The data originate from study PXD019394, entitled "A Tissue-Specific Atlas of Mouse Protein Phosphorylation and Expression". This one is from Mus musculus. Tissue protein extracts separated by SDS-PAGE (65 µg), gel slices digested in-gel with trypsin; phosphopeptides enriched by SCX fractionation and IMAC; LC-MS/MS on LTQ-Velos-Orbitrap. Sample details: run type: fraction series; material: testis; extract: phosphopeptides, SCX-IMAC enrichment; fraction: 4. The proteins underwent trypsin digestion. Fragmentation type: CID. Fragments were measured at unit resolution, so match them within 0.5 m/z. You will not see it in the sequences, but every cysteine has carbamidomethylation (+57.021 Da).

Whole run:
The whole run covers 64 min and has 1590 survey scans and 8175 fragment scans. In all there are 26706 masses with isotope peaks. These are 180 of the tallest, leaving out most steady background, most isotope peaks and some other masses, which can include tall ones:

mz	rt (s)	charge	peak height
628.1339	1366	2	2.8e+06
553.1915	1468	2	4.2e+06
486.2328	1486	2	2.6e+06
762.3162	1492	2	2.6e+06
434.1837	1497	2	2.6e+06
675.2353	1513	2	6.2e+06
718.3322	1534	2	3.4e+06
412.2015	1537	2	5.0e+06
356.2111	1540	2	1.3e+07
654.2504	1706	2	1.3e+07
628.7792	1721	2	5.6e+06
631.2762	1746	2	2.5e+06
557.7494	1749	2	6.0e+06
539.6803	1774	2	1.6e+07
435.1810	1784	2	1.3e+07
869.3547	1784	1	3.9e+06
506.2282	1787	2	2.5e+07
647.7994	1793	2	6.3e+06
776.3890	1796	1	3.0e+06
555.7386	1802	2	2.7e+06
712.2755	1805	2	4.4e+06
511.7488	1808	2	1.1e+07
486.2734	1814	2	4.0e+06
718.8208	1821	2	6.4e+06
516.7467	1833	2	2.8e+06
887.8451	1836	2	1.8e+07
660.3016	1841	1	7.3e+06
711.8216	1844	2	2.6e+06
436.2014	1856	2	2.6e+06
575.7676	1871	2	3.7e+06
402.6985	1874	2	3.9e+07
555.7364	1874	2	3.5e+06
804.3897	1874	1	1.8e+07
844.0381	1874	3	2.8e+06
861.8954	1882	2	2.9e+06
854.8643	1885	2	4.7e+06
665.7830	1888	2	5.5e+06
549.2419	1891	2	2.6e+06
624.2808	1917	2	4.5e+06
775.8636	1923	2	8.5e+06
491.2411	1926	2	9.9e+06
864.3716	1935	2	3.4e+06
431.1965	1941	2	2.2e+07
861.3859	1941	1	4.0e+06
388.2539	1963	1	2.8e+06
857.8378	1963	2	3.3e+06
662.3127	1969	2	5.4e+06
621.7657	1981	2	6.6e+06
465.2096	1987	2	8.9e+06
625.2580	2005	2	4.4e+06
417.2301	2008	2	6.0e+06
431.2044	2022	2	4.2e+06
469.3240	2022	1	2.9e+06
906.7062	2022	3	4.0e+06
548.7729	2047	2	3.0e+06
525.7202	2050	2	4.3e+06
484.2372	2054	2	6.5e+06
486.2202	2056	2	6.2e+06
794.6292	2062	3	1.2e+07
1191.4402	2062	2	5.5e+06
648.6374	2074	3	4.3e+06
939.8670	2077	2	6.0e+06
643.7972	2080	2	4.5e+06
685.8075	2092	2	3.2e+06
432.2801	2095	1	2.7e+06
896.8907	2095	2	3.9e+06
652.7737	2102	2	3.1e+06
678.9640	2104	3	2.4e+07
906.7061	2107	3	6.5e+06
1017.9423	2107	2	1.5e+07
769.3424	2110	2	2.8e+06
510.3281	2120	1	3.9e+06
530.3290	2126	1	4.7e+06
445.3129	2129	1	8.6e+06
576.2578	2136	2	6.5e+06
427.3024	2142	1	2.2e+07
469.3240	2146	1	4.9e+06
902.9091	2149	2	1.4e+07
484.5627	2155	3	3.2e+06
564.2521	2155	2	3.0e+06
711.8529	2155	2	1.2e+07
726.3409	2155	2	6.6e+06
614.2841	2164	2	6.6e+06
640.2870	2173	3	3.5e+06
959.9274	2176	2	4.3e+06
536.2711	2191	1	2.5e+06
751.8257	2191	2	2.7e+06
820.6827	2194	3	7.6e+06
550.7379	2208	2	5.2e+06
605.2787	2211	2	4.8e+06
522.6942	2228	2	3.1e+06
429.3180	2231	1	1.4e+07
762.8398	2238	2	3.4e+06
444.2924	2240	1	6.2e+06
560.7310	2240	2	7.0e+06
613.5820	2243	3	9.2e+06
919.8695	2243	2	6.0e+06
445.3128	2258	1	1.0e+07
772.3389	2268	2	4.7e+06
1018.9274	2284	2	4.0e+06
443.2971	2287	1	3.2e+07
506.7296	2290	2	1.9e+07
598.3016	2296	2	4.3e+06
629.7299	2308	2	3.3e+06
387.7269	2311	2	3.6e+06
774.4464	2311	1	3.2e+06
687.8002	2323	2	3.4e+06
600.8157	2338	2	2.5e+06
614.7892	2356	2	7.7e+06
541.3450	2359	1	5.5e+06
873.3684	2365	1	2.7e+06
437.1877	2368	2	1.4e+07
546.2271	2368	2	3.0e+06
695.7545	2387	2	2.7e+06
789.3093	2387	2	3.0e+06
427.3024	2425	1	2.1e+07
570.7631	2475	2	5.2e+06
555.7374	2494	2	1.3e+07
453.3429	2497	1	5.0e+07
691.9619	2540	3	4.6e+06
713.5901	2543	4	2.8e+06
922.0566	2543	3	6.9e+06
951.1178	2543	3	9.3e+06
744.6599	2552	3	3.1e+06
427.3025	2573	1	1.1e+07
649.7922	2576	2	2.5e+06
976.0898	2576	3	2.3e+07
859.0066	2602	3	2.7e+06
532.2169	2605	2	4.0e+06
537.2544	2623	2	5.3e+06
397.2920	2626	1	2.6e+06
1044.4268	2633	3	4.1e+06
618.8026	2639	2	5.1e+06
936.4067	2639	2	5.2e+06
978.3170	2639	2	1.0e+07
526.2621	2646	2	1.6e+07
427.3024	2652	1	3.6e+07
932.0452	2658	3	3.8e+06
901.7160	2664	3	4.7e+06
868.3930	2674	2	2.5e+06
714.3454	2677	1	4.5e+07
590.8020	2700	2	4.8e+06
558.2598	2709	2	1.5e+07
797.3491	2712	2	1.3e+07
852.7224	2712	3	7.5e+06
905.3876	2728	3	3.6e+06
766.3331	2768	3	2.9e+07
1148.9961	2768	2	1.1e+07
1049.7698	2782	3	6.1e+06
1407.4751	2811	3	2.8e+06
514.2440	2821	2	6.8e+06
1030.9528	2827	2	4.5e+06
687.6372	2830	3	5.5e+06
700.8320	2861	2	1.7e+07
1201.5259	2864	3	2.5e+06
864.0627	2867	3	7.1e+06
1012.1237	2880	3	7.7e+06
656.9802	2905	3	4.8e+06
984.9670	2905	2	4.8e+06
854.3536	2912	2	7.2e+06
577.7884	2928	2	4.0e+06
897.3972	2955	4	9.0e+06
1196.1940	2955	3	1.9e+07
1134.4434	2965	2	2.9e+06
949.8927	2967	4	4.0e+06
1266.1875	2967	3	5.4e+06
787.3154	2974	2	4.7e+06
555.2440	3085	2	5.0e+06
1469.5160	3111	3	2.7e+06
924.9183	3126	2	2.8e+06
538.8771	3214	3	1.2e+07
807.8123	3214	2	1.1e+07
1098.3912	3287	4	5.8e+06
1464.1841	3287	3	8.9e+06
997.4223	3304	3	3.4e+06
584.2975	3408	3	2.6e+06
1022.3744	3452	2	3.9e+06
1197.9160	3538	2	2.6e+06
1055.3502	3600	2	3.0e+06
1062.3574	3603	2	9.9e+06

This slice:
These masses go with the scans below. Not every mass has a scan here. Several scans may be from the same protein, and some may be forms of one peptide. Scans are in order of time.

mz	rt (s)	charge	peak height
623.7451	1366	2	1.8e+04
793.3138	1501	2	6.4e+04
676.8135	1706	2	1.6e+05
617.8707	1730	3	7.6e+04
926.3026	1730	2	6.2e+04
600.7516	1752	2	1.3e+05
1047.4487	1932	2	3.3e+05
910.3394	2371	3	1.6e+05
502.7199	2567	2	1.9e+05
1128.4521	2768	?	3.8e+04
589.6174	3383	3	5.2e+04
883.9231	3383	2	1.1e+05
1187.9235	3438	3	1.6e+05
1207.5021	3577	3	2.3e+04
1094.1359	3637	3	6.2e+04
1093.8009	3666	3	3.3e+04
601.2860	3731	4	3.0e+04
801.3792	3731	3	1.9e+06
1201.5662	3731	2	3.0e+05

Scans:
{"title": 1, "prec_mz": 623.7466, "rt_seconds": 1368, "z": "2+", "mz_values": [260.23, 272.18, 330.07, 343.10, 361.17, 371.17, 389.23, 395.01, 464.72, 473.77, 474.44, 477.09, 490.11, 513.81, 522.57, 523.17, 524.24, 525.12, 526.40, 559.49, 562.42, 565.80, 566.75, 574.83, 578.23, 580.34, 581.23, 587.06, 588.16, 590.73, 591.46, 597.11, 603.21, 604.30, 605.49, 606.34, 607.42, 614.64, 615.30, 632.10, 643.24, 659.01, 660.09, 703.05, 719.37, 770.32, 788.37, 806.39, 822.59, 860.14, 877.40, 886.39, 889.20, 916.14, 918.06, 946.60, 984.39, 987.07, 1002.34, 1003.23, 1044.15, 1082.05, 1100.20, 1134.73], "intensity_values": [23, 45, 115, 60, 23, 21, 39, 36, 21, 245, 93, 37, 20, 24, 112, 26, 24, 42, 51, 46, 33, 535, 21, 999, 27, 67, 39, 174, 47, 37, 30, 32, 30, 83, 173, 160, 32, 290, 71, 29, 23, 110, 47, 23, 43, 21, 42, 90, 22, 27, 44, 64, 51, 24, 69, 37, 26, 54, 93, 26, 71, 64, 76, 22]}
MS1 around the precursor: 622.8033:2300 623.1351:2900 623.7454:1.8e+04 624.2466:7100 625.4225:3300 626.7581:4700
Peak assignments: 260.23 = y2 | 343.10 = b4-H3PO4 | 371.17 = y3-H2O | 389.23 = y3 | 473.77 = y9-H3PO4²⁺ | 522.57 = y9²⁺ | 574.83 = prec-H3PO4²⁺ | 587.06 = y5-NH3 | 588.16 = y5-NH3 13C | 604.30 = y5 | 614.64 = prec-H2O²⁺ | 632.10 = b7-H3PO4 | 806.39 = y7 | 877.40 = y8 | 889.20 = b9-H3PO4 | 987.07 = b9 | 1002.34 = b10-H3PO4 | 1003.23 = b10-H3PO4 13C | 1044.15 = y9 | 1100.20 = b10
Leading candidate: SDS(ph)ASDSQEIK
Confidence in the match: 0.75
Other contenders: SDSAS(ph)DSQEIK 0.25

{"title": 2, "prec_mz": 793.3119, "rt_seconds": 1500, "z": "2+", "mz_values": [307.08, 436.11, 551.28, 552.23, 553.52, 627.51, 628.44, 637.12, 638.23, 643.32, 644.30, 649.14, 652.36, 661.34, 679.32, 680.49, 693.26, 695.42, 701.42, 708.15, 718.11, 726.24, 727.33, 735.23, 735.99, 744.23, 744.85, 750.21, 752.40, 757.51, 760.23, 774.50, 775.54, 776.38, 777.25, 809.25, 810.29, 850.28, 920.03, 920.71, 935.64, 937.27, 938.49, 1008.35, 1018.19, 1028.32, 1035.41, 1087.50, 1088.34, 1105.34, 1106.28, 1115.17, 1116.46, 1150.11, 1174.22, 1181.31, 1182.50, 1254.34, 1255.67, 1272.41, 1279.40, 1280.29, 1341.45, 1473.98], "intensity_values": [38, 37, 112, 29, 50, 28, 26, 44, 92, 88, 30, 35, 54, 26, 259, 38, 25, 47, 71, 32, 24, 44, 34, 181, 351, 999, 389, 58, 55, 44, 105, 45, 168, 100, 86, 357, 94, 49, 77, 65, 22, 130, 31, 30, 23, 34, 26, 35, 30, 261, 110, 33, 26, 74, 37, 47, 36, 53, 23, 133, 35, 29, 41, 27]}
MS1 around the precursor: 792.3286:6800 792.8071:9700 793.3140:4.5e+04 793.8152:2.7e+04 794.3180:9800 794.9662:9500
Peak assignments: 307.08 = y2 | 436.11 = y3 | 551.28 = b6-H3PO4 or y4 | 638.23 = y5 | 649.14 = b6 | 652.36 = y12-H3PO4²⁺ | 679.32 = b7-H3PO4 | 680.49 = b7-H3PO4 13C | 735.23 = y6-NH3 | 744.23 = prec-H3PO4²⁺ | 760.23 = b7-NH3 | 809.25 = y7 | 810.29 = y7 13C | 850.28 = b9-H3PO4 | 937.27 = y8 | 1008.35 = y9 | 1035.41 = b10 | 1105.34 = y10 | 1106.28 = y10 13C | 1181.31 = b12-H3PO4 | 1182.50 = b12-H3PO4 13C | 1254.34 = y11-H2O | 1272.41 = y11 | 1279.40 = b12 | 1280.29 = b12 13C | 1341.45 = b13-H3PO4
Leading candidate: ALES(ph)PAQGNSDECK
Confidence in the match: 0.99
Other contenders: none close

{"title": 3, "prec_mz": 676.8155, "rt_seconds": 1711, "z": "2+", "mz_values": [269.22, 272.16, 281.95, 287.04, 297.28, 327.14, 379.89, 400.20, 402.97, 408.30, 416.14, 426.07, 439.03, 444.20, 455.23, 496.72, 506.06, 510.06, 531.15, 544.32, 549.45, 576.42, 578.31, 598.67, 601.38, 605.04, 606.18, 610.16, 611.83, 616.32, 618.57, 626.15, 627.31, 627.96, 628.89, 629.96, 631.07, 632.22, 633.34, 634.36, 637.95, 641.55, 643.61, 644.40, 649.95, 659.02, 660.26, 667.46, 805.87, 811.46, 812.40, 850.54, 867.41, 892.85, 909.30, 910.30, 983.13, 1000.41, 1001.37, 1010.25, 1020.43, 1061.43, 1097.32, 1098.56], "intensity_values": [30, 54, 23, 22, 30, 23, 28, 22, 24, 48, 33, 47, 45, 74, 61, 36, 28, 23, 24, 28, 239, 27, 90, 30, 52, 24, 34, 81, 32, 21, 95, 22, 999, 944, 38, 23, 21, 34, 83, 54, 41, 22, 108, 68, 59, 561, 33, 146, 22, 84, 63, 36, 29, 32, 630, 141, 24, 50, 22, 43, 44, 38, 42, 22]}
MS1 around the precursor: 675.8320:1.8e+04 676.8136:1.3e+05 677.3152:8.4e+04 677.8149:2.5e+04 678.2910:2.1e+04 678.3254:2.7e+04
Peak assignments: 272.16 = y2 | 416.14 = a5 | 426.07 = b5-H2O | 439.03 = y3 | 444.20 = b5 | 510.06 = y4 | 549.45 = y11²⁺ | 578.31 = y13-H3PO4²⁺ | 610.16 = b7-H2O | 627.31 = y7-H3PO4 or y13²⁺ | 627.96 = prec-H3PO4²⁺ | 667.46 = prec-H2O²⁺ | 811.46 = y9-H3PO4 | 909.30 = y9 | 910.30 = y9 13C | 1010.25 = y10 | 1097.32 = y11
Leading candidate: VGVSTPSSGAAS(ph)PR
Confidence in the match: 0.98
Other contenders: none close

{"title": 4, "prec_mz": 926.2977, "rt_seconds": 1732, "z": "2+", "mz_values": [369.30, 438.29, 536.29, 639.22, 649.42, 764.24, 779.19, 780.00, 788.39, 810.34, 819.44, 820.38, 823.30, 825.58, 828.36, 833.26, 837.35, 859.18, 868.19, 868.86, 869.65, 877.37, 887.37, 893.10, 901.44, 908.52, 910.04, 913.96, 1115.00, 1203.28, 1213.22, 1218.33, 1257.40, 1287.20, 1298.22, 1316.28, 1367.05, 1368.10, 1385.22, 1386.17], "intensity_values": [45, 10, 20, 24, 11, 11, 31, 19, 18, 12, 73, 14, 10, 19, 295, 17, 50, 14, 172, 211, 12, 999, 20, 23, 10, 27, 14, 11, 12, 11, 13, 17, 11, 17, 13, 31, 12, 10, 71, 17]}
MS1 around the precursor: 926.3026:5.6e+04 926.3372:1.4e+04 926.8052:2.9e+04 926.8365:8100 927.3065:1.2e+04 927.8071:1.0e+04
Peak assignments: 369.30 = y3 | 438.29 = y4-H3PO4 | 639.22 = b6 | 823.30 = b8-H3PO4 | 877.37 = prec-H3PO4²⁺ | 1218.33 = b11-H3PO4 | 1316.28 = b11 | 1385.22 = b12-H3PO4 | 1386.17 = b12-H3PO4 13C
Leading candidate: NSGHQDS(ph)DS(ph)DLS(ph)PPR
Confidence in the match: 0.95
Other contenders: none close

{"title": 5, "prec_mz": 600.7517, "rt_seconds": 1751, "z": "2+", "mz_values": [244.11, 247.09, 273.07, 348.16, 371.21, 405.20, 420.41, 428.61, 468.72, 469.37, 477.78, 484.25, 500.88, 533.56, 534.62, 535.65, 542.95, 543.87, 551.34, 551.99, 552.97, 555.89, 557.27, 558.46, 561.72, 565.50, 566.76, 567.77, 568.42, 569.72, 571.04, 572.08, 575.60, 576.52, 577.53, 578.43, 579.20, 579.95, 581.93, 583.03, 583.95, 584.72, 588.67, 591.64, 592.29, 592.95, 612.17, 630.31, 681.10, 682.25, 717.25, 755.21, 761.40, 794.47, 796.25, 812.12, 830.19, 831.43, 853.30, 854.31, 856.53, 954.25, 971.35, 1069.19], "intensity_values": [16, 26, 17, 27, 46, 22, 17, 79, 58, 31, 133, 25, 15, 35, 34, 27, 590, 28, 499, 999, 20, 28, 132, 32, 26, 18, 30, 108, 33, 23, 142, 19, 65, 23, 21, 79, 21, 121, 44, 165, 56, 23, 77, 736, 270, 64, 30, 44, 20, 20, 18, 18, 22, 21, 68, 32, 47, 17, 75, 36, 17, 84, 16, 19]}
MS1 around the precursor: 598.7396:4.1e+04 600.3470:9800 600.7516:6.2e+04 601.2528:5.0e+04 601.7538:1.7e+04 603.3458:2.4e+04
Peak assignments: 247.09 = b2 | 273.07 = y3-H3PO4 | 348.16 = b3 | 371.21 = y3 | 405.20 = b4 | 477.78 = y9²⁺ | 551.99 = prec-H3PO4²⁺ | 571.04 = y5 | 572.08 = y5 13C | 591.64 = prec-H2O²⁺ | 612.17 = b6-H2O | 630.31 = b6 | 681.10 = y6-H2O | 717.25 = b7 | 755.21 = y8-H3PO4 | 796.25 = y7 | 812.12 = b8-H2O | 830.19 = b8 | 853.30 = y8 | 854.31 = y8 13C | 954.25 = y9 | 971.35 = y10-H3PO4
Leading candidate: MDTGPQSLS(ph)GK
Confidence in the match: 0.99
Other contenders: none close

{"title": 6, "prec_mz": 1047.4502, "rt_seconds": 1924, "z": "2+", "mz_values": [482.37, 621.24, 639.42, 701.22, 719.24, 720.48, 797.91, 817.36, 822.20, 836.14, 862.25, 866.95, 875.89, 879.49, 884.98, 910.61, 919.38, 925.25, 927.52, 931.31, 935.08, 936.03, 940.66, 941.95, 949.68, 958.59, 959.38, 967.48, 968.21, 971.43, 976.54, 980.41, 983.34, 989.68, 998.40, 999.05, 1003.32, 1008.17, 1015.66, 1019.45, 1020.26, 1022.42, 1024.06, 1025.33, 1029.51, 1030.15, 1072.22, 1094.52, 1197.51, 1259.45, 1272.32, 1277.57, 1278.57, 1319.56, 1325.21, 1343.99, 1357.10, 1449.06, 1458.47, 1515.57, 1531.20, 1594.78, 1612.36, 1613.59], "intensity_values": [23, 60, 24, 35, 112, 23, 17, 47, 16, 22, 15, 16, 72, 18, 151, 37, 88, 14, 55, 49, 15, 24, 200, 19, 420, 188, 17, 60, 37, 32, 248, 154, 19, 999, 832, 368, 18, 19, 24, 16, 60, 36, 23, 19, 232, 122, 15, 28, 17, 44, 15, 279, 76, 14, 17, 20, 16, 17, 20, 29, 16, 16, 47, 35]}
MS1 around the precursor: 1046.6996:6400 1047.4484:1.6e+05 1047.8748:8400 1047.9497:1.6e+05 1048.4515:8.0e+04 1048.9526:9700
Peak assignments: 482.37 = b4 | 639.42 = y13²⁺ | 719.24 = b7-H3PO4 | 817.36 = b7 | 836.14 = y17-H3PO4²⁺ | 875.89 = y17-H2O²⁺ | 884.98 = y17²⁺ | 919.38 = y18-H3PO4²⁺ | 998.40 = prec-H3PO4²⁺ | 1022.42 = y10 | 1259.45 = y13-H2O | 1277.57 = y13 | 1278.57 = y13 13C | 1458.47 = y14 | 1515.57 = y15
Leading candidate: GTS(ph)RPGT(ph)PSAEAASTSSTLR
Confidence in the match: 0.80
Other contenders: GT(ph)SRPGT(ph)PSAEAASTSSTLR 0.15

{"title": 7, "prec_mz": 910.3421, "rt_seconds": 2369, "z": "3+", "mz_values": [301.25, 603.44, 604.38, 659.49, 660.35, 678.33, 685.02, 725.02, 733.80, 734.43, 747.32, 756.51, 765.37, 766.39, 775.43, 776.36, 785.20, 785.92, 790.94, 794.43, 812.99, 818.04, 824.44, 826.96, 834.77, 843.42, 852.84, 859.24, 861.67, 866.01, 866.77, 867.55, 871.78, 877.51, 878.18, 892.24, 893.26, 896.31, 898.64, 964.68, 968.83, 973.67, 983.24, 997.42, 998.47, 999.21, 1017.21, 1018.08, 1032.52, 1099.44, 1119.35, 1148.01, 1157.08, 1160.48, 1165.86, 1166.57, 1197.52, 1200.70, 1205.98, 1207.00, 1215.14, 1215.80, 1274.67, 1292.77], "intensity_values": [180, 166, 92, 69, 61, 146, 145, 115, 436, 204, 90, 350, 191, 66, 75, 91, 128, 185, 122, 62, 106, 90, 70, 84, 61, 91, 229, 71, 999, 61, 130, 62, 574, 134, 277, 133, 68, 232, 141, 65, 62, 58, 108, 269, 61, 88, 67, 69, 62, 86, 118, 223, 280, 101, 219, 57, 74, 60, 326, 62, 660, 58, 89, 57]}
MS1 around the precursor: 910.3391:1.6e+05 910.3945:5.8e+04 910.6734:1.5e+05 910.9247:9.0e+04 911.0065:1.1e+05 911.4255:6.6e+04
Peak assignments: 301.25 = y3 | 678.33 = y6 | 747.32 = y7-H2O | 765.37 = y7 | 766.39 = y7 13C | 775.43 = y14-H3PO4²⁺ | 776.36 = b13-H2O²⁺ | 785.20 = b13²⁺ | 818.04 = b14-H3PO4²⁺ | 824.44 = y14²⁺ | 866.77 = b14²⁺ | 896.31 = y8 | 983.24 = b16²⁺ | 997.42 = y9 | 998.47 = y9 13C | 1160.48 = y10 | 1165.86 = b20-H3PO4²⁺ | 1205.98 = b20-H2O²⁺ | 1215.14 = b20²⁺
Leading candidate: LDSS(ph)EMDHSENEDYTMSS(ph)PLPGK
Confidence in the match: 0.35
Other contenders: LDS(ph)SEMDHSENEDYTMSS(ph)PLPGK 0.25; LDSSEMDHS(ph)ENEDYTMSS(ph)PLPGK 0.25

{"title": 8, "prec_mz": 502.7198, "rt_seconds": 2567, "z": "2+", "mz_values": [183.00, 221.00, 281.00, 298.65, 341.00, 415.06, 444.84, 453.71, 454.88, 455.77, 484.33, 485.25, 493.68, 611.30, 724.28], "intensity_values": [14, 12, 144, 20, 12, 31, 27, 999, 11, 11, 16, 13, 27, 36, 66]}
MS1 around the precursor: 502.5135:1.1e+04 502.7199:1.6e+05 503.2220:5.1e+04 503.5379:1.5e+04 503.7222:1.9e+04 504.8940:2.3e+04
Peak assignments: 183.00 = b2-H3PO4 | 281.00 = b2 | 453.71 = prec-H3PO4²⁺ | 493.68 = prec-H2O²⁺ | 611.30 = y5 | 724.28 = y6
Leading candidate: S(ph)ILDDSFK
Confidence in the match: 0.90
Other contenders: none close

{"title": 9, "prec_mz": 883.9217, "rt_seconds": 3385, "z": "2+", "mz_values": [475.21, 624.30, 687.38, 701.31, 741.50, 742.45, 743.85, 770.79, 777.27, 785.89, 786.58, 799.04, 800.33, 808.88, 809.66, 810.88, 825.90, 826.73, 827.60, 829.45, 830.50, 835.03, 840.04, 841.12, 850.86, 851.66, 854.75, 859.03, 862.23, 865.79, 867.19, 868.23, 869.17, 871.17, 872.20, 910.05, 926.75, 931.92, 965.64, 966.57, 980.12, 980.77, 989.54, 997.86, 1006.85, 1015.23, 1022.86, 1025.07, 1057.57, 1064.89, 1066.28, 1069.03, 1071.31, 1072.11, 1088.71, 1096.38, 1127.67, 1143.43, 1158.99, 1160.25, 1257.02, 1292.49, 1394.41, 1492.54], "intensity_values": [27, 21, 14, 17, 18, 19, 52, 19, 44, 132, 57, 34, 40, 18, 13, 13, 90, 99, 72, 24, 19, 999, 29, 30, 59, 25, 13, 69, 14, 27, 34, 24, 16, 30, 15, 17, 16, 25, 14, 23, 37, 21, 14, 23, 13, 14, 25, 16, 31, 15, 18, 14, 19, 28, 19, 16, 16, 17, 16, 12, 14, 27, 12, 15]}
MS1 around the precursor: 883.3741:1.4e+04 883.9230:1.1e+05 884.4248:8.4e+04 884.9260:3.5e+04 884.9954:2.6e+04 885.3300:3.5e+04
Peak assignments: 475.21 = y4 | 624.30 = b5 | 743.85 = y12²⁺ | 800.33 = y13²⁺ | 829.45 = y7 | 835.03 = prec-H3PO4²⁺ | 1292.49 = b10
Leading candidate: S(ph)ILDDS(ph)FKLLSLKQ
Confidence in the match: 0.99
Other contenders: none close

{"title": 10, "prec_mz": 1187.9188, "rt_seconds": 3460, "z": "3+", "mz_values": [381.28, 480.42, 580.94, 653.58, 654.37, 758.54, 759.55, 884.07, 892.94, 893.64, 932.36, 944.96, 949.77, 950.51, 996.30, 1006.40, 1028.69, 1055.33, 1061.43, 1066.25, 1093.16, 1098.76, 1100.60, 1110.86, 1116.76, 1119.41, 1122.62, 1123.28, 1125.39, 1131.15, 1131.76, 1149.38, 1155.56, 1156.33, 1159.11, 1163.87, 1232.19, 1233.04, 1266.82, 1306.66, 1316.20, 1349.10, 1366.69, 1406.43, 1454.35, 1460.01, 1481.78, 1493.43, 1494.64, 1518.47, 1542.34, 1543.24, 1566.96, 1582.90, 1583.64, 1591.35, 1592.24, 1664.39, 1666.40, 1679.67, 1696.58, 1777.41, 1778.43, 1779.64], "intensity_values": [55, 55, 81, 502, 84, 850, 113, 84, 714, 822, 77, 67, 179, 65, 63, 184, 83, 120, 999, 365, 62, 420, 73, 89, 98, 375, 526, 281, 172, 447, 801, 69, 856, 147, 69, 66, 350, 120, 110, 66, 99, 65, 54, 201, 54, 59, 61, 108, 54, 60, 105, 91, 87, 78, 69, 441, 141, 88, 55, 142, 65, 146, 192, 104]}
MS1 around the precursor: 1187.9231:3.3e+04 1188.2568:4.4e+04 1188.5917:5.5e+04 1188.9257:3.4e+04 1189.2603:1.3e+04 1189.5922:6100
Peak assignments: 381.28 = b4 | 653.58 = y12²⁺ | 758.54 = y14²⁺ | 884.07 = y17-H2O²⁺ | 892.94 = y17²⁺ | 932.36 = b9 | 949.77 = y18²⁺ | 1006.40 = y19²⁺ | 1055.33 = y29-H2O³⁺ | 1061.43 = y29³⁺ | 1119.41 = y21²⁺ | 1125.39 = y31-H2O³⁺ | 1131.15 = y31³⁺ | 1155.56 = prec-H3PO4³⁺ | 1232.19 = y23²⁺ | 1266.82 = y24-H3PO4²⁺ | 1306.66 = y24-H2O²⁺ | 1406.43 = y25²⁺ | 1542.34 = y29-H3PO4²⁺ | 1591.35 = y29²⁺ | 1679.67 = b16-H3PO4 | 1696.58 = y31²⁺
Leading candidate: GIPLPTGDT(ph)S(ph)PEPELLPGDPLPPPKEVINGNIK
Confidence in the match: 0.50
Other contenders: GIPLPT(ph)GDTS(ph)PEPELLPGDPLPPPKEVINGNIK 0.35

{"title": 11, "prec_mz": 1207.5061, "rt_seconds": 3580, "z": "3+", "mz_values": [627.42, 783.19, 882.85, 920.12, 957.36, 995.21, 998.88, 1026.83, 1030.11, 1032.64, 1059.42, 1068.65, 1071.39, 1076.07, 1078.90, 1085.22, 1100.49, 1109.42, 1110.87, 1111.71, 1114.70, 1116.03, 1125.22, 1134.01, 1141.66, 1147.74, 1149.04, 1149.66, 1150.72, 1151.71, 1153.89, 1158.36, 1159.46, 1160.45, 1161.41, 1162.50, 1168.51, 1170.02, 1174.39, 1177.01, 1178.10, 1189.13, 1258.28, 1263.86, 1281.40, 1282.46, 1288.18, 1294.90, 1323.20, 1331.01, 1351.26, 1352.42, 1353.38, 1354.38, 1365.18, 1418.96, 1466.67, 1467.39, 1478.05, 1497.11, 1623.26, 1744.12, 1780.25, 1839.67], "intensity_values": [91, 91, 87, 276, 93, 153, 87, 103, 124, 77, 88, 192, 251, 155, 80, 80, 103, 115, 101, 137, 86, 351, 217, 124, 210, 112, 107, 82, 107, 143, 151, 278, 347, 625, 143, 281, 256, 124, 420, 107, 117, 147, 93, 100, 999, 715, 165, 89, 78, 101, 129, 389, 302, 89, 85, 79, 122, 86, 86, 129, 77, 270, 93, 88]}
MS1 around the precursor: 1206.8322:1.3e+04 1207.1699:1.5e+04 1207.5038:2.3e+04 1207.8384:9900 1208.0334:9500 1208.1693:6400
Peak assignments: 627.42 = y5 | 920.12 = y16²⁺ | 998.88 = y18²⁺ | 1078.90 = y19²⁺ | 1085.22 = b19-H3PO4²⁺ | 1134.01 = b19²⁺ | 1160.45 = b20-H2O²⁺ | 1174.39 = prec-H3PO4³⁺ | 1281.40 = y11 | 1288.18 = y23-H3PO4²⁺ | 1323.20 = b23-H2O²⁺ | 1352.42 = y12 | 1353.38 = y12 13C | 1623.26 = b29-H3PO4²⁺
Leading candidate: EGMGY(ph)GDRTS(ph)TFCGTPEFLAPEVLTDTSYTR with an M+2 precursor
Confidence in the match: 0.25
Other contenders: EGMGYGDRT(ph)S(ph)TFCGTPEFLAPEVLTDTSYTR with an M+2 precursor 0.15; EGMGY(ph)GDRT(ph)STFCGTPEFLAPEVLTDTSYTR with an M+2 precursor 0.10; EGMGYGDRTST(ph)FCGT(ph)PEFLAPEVLTDTSYTR with an M+2 precursor 0.05

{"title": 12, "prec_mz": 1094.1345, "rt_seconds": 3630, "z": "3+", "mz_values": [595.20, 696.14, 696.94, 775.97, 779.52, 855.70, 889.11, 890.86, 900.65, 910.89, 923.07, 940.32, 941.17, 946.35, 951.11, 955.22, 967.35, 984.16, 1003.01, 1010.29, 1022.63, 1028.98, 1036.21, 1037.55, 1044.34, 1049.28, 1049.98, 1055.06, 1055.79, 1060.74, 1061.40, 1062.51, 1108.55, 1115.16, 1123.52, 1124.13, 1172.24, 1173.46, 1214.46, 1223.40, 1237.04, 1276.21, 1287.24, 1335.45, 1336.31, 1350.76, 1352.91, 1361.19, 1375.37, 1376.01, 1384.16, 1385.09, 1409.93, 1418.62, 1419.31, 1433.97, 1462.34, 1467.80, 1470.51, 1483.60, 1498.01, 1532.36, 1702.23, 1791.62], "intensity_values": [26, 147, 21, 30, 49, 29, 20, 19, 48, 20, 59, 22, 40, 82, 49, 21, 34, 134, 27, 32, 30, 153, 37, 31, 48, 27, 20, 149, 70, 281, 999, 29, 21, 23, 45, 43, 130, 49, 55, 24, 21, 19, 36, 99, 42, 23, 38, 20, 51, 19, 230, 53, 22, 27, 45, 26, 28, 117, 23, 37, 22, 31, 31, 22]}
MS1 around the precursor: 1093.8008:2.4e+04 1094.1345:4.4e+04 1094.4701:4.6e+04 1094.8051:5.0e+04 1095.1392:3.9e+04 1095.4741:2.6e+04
Peak assignments: 696.14 = y13²⁺ | 779.52 = y14²⁺ | 946.35 = y26-H3PO4³⁺ | 984.16 = y27-H3PO4³⁺ | 1061.40 = prec-H3PO4³⁺ | 1123.52 = y21-H3PO4²⁺ | 1172.24 = y21²⁺ | 1335.45 = y24²⁺ or y25-H3PO4²⁺ | 1361.19 = b25-H3PO4²⁺ | 1384.16 = y25²⁺ | 1418.62 = y26-H3PO4²⁺ | 1467.80 = y26²⁺ | 1791.62 = b16-H3PO4
Leading candidate: TMIS(ph)PPQTPENADEMS(ph)PDAFLASVEKDAK with an M+1 precursor
Confidence in the match: 0.80
Other contenders: TMIS(ph)PPQTPENADEMSPDAFLAS(ph)VEKDAK with an M+1 precursor 0.15

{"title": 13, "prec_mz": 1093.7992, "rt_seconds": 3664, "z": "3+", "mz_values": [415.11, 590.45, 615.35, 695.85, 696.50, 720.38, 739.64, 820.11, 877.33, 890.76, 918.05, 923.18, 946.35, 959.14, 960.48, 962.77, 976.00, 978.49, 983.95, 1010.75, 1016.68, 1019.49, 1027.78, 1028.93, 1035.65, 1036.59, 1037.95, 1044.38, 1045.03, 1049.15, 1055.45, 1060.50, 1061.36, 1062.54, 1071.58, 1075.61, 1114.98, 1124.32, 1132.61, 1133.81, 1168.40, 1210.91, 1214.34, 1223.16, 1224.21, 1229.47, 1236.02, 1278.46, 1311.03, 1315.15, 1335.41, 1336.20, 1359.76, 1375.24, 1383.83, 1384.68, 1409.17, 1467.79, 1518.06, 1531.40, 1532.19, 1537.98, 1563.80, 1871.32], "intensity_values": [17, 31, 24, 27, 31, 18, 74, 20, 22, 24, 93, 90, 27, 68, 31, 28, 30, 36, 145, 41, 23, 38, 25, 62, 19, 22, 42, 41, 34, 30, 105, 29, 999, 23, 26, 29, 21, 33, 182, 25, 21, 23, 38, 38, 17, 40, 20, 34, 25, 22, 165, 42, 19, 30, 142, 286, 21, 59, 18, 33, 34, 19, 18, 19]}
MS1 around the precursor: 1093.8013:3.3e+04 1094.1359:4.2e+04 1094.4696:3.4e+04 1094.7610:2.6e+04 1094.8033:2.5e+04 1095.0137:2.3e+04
Peak assignments: 415.11 = b4-H3PO4 | 590.45 = y5 | 695.85 = y13²⁺ | 739.64 = y14²⁺ | 918.05 = y17-H2O²⁺ | 923.18 = y25³⁺ | 960.48 = y9 | 962.77 = y18²⁺ | 983.95 = y27-H3PO4³⁺ | 1019.49 = y19²⁺ | 1037.95 = b19-H3PO4²⁺ | 1061.36 = prec-H3PO4³⁺ | 1132.61 = y21²⁺ | 1223.16 = y22²⁺ | 1335.41 = y25-H3PO4²⁺ or y24²⁺ | 1375.24 = y25-H2O²⁺ | 1383.83 = y25²⁺ | 1467.79 = y26²⁺
Leading candidate: TMIS(ph)PPQT(ph)PENADEMSPDAFLASVEKDAK
Confidence in the match: 0.80
Other contenders: T(ph)MISPPQT(ph)PENADEMSPDAFLASVEKDAK 0.05

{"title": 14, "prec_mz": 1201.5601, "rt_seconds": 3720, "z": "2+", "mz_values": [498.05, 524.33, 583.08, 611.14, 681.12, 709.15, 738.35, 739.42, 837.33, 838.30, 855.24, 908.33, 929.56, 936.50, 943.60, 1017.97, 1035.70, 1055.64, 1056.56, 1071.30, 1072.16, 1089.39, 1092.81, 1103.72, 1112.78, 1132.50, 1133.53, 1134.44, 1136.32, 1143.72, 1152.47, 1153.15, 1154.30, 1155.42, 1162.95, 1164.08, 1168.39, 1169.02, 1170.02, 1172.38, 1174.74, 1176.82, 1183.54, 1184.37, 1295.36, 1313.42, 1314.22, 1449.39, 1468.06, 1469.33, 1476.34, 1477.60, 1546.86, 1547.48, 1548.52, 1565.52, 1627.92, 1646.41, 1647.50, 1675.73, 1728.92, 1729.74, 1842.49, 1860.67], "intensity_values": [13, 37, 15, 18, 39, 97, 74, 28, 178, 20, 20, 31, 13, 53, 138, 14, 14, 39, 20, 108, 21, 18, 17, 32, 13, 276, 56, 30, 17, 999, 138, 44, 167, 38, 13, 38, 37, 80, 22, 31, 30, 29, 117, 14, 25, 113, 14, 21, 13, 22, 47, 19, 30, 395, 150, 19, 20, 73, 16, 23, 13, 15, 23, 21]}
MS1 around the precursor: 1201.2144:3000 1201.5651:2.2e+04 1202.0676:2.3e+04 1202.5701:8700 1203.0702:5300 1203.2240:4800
Peak assignments: 524.33 = y3 | 709.15 = b6-H2O | 738.35 = y5 | 739.42 = y5 13C | 837.33 = y6 | 855.24 = b7 | 908.33 = b8-H2O | 936.50 = y7 | 943.60 = y15²⁺ | 1055.64 = y17²⁺ | 1071.30 = b9-H2O | 1072.16 = b9-H2O 13C | 1089.39 = b9 | 1132.50 = y9 | 1133.53 = y9 13C | 1152.47 = prec-H3PO4²⁺ | 1172.38 = b10-H3PO4 | 1313.42 = y10 | 1449.39 = b12-NH3 | 1547.48 = y12 | 1565.52 = b13 | 1646.41 = b14-H2O | 1675.73 = y13 | 1860.67 = b16-H2O
Leading candidate: EYGS(ph)PLKAYT(ph)PVVVTLWYR
Confidence in the match: 0.70
Other contenders: EY(ph)GSPLKAYT(ph)PVVVTLWYR 0.15; EYGS(ph)PLKAY(ph)TPVVVTLWYR 0.10

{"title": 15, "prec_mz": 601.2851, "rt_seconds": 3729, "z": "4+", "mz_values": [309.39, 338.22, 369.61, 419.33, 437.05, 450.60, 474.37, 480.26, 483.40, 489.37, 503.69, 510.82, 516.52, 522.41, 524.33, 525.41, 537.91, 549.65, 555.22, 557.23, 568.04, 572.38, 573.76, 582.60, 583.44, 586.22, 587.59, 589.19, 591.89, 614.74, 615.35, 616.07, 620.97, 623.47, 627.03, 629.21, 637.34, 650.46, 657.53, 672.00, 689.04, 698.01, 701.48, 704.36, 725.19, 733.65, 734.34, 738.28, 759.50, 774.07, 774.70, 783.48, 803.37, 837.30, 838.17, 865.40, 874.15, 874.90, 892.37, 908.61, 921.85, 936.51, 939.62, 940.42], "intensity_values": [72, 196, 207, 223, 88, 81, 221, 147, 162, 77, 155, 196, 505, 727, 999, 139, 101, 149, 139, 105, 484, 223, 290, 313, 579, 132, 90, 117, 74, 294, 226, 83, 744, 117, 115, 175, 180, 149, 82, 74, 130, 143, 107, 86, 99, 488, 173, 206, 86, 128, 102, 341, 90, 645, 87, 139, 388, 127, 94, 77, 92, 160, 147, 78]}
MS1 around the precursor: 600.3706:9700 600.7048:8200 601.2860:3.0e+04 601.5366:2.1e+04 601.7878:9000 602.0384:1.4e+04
Peak assignments: 338.22 = y2 | 524.33 = y3 | 525.41 = y3 13C | 629.21 = b6-H3PO4 | 637.34 = y4 | 657.53 = y10²⁺ | 733.65 = b12²⁺ | 738.28 = y5 | 783.48 = b13²⁺ | 837.30 = y6 | 838.17 = y6 13C | 936.51 = y7
Leading candidate: EYGS(ph)PLKAYT(ph)PVVVTLWYR
Confidence in the match: 0.85
Other contenders: EYGS(ph)PLKAY(ph)TPVVVTLWYR 0.05

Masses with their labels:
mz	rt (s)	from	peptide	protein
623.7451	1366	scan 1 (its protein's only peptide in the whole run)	SDS(ph)ASDSQEIK (site uncertain)	Nmt2 (rests on one peptide)
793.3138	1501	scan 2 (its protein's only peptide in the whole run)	ALES(ph)PAQGNSDECK	Nup50l (rests on one peptide)
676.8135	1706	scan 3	VGVSTPSSGAAS(ph)PR	Slain2
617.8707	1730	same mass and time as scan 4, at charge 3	NSGHQDS(ph)DS(ph)DLS(ph)PPR	Bud13
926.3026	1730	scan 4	NSGHQDS(ph)DS(ph)DLS(ph)PPR	Bud13
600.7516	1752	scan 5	MDTGPQSLS(ph)GK	Gtf2f1
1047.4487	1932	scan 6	GTS(ph)RPGT(ph)PSAEAASTSSTLR (site uncertain)	Gtf2f1
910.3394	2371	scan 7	LDSS(ph)EMDHSENEDYTMSS(ph)PLPGK (site uncertain)	Pds5b
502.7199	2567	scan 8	S(ph)ILDDSFK	Heph
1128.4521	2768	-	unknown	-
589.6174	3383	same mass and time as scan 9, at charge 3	S(ph)ILDDS(ph)FKLLSLKQ	Heph
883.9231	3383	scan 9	S(ph)ILDDS(ph)FKLLSLKQ	Heph
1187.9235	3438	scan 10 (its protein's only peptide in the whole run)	GIPLPTGDT(ph)S(ph)PEPELLPGDPLPPPKEVINGNIK (site uncertain)	Eif3g (rests on one peptide)
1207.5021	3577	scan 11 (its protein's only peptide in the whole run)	EGMGY(ph)GDRTS(ph)TFCGTPEFLAPEVLTDTSYTR with an M+2 precursor (only a guess)	Pkn1, if the peptide is right (rests on one peptide)
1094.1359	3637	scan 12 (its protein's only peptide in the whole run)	TMIS(ph)PPQTPENADEMS(ph)PDAFLASVEKDAK with an M+1 precursor (site uncertain)	Ttc12 (rests on one peptide)
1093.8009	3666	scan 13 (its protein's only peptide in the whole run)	TMIS(ph)PPQT(ph)PENADEMSPDAFLASVEKDAK (site uncertain)	Ttc12 (rests on one peptide)
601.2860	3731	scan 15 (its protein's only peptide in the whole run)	EYGS(ph)PLKAYT(ph)PVVVTLWYR (site uncertain)	Cdk11b (rests on one peptide)
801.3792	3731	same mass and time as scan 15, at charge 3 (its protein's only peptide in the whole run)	EYGS(ph)PLKAYT(ph)PVVVTLWYR (site uncertain)	Cdk11b (rests on one peptide)
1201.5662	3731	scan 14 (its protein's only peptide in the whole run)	EYGS(ph)PLKAYT(ph)PVVVTLWYR (site uncertain)	Cdk11b (rests on one peptide)

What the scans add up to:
- Scans 5 and 6: 2 peptides of General transcription factor IIF subunit 1 (Gtf2f1, Q3THK3). These scans cover residues 383-402 and 425-435 of its 508 residues.
- Scans 8 and 9: 2 peptides of Hephaestin (Heph, Q9Z0Z4). These scans cover residues 1144-1157 of its 1157 residues.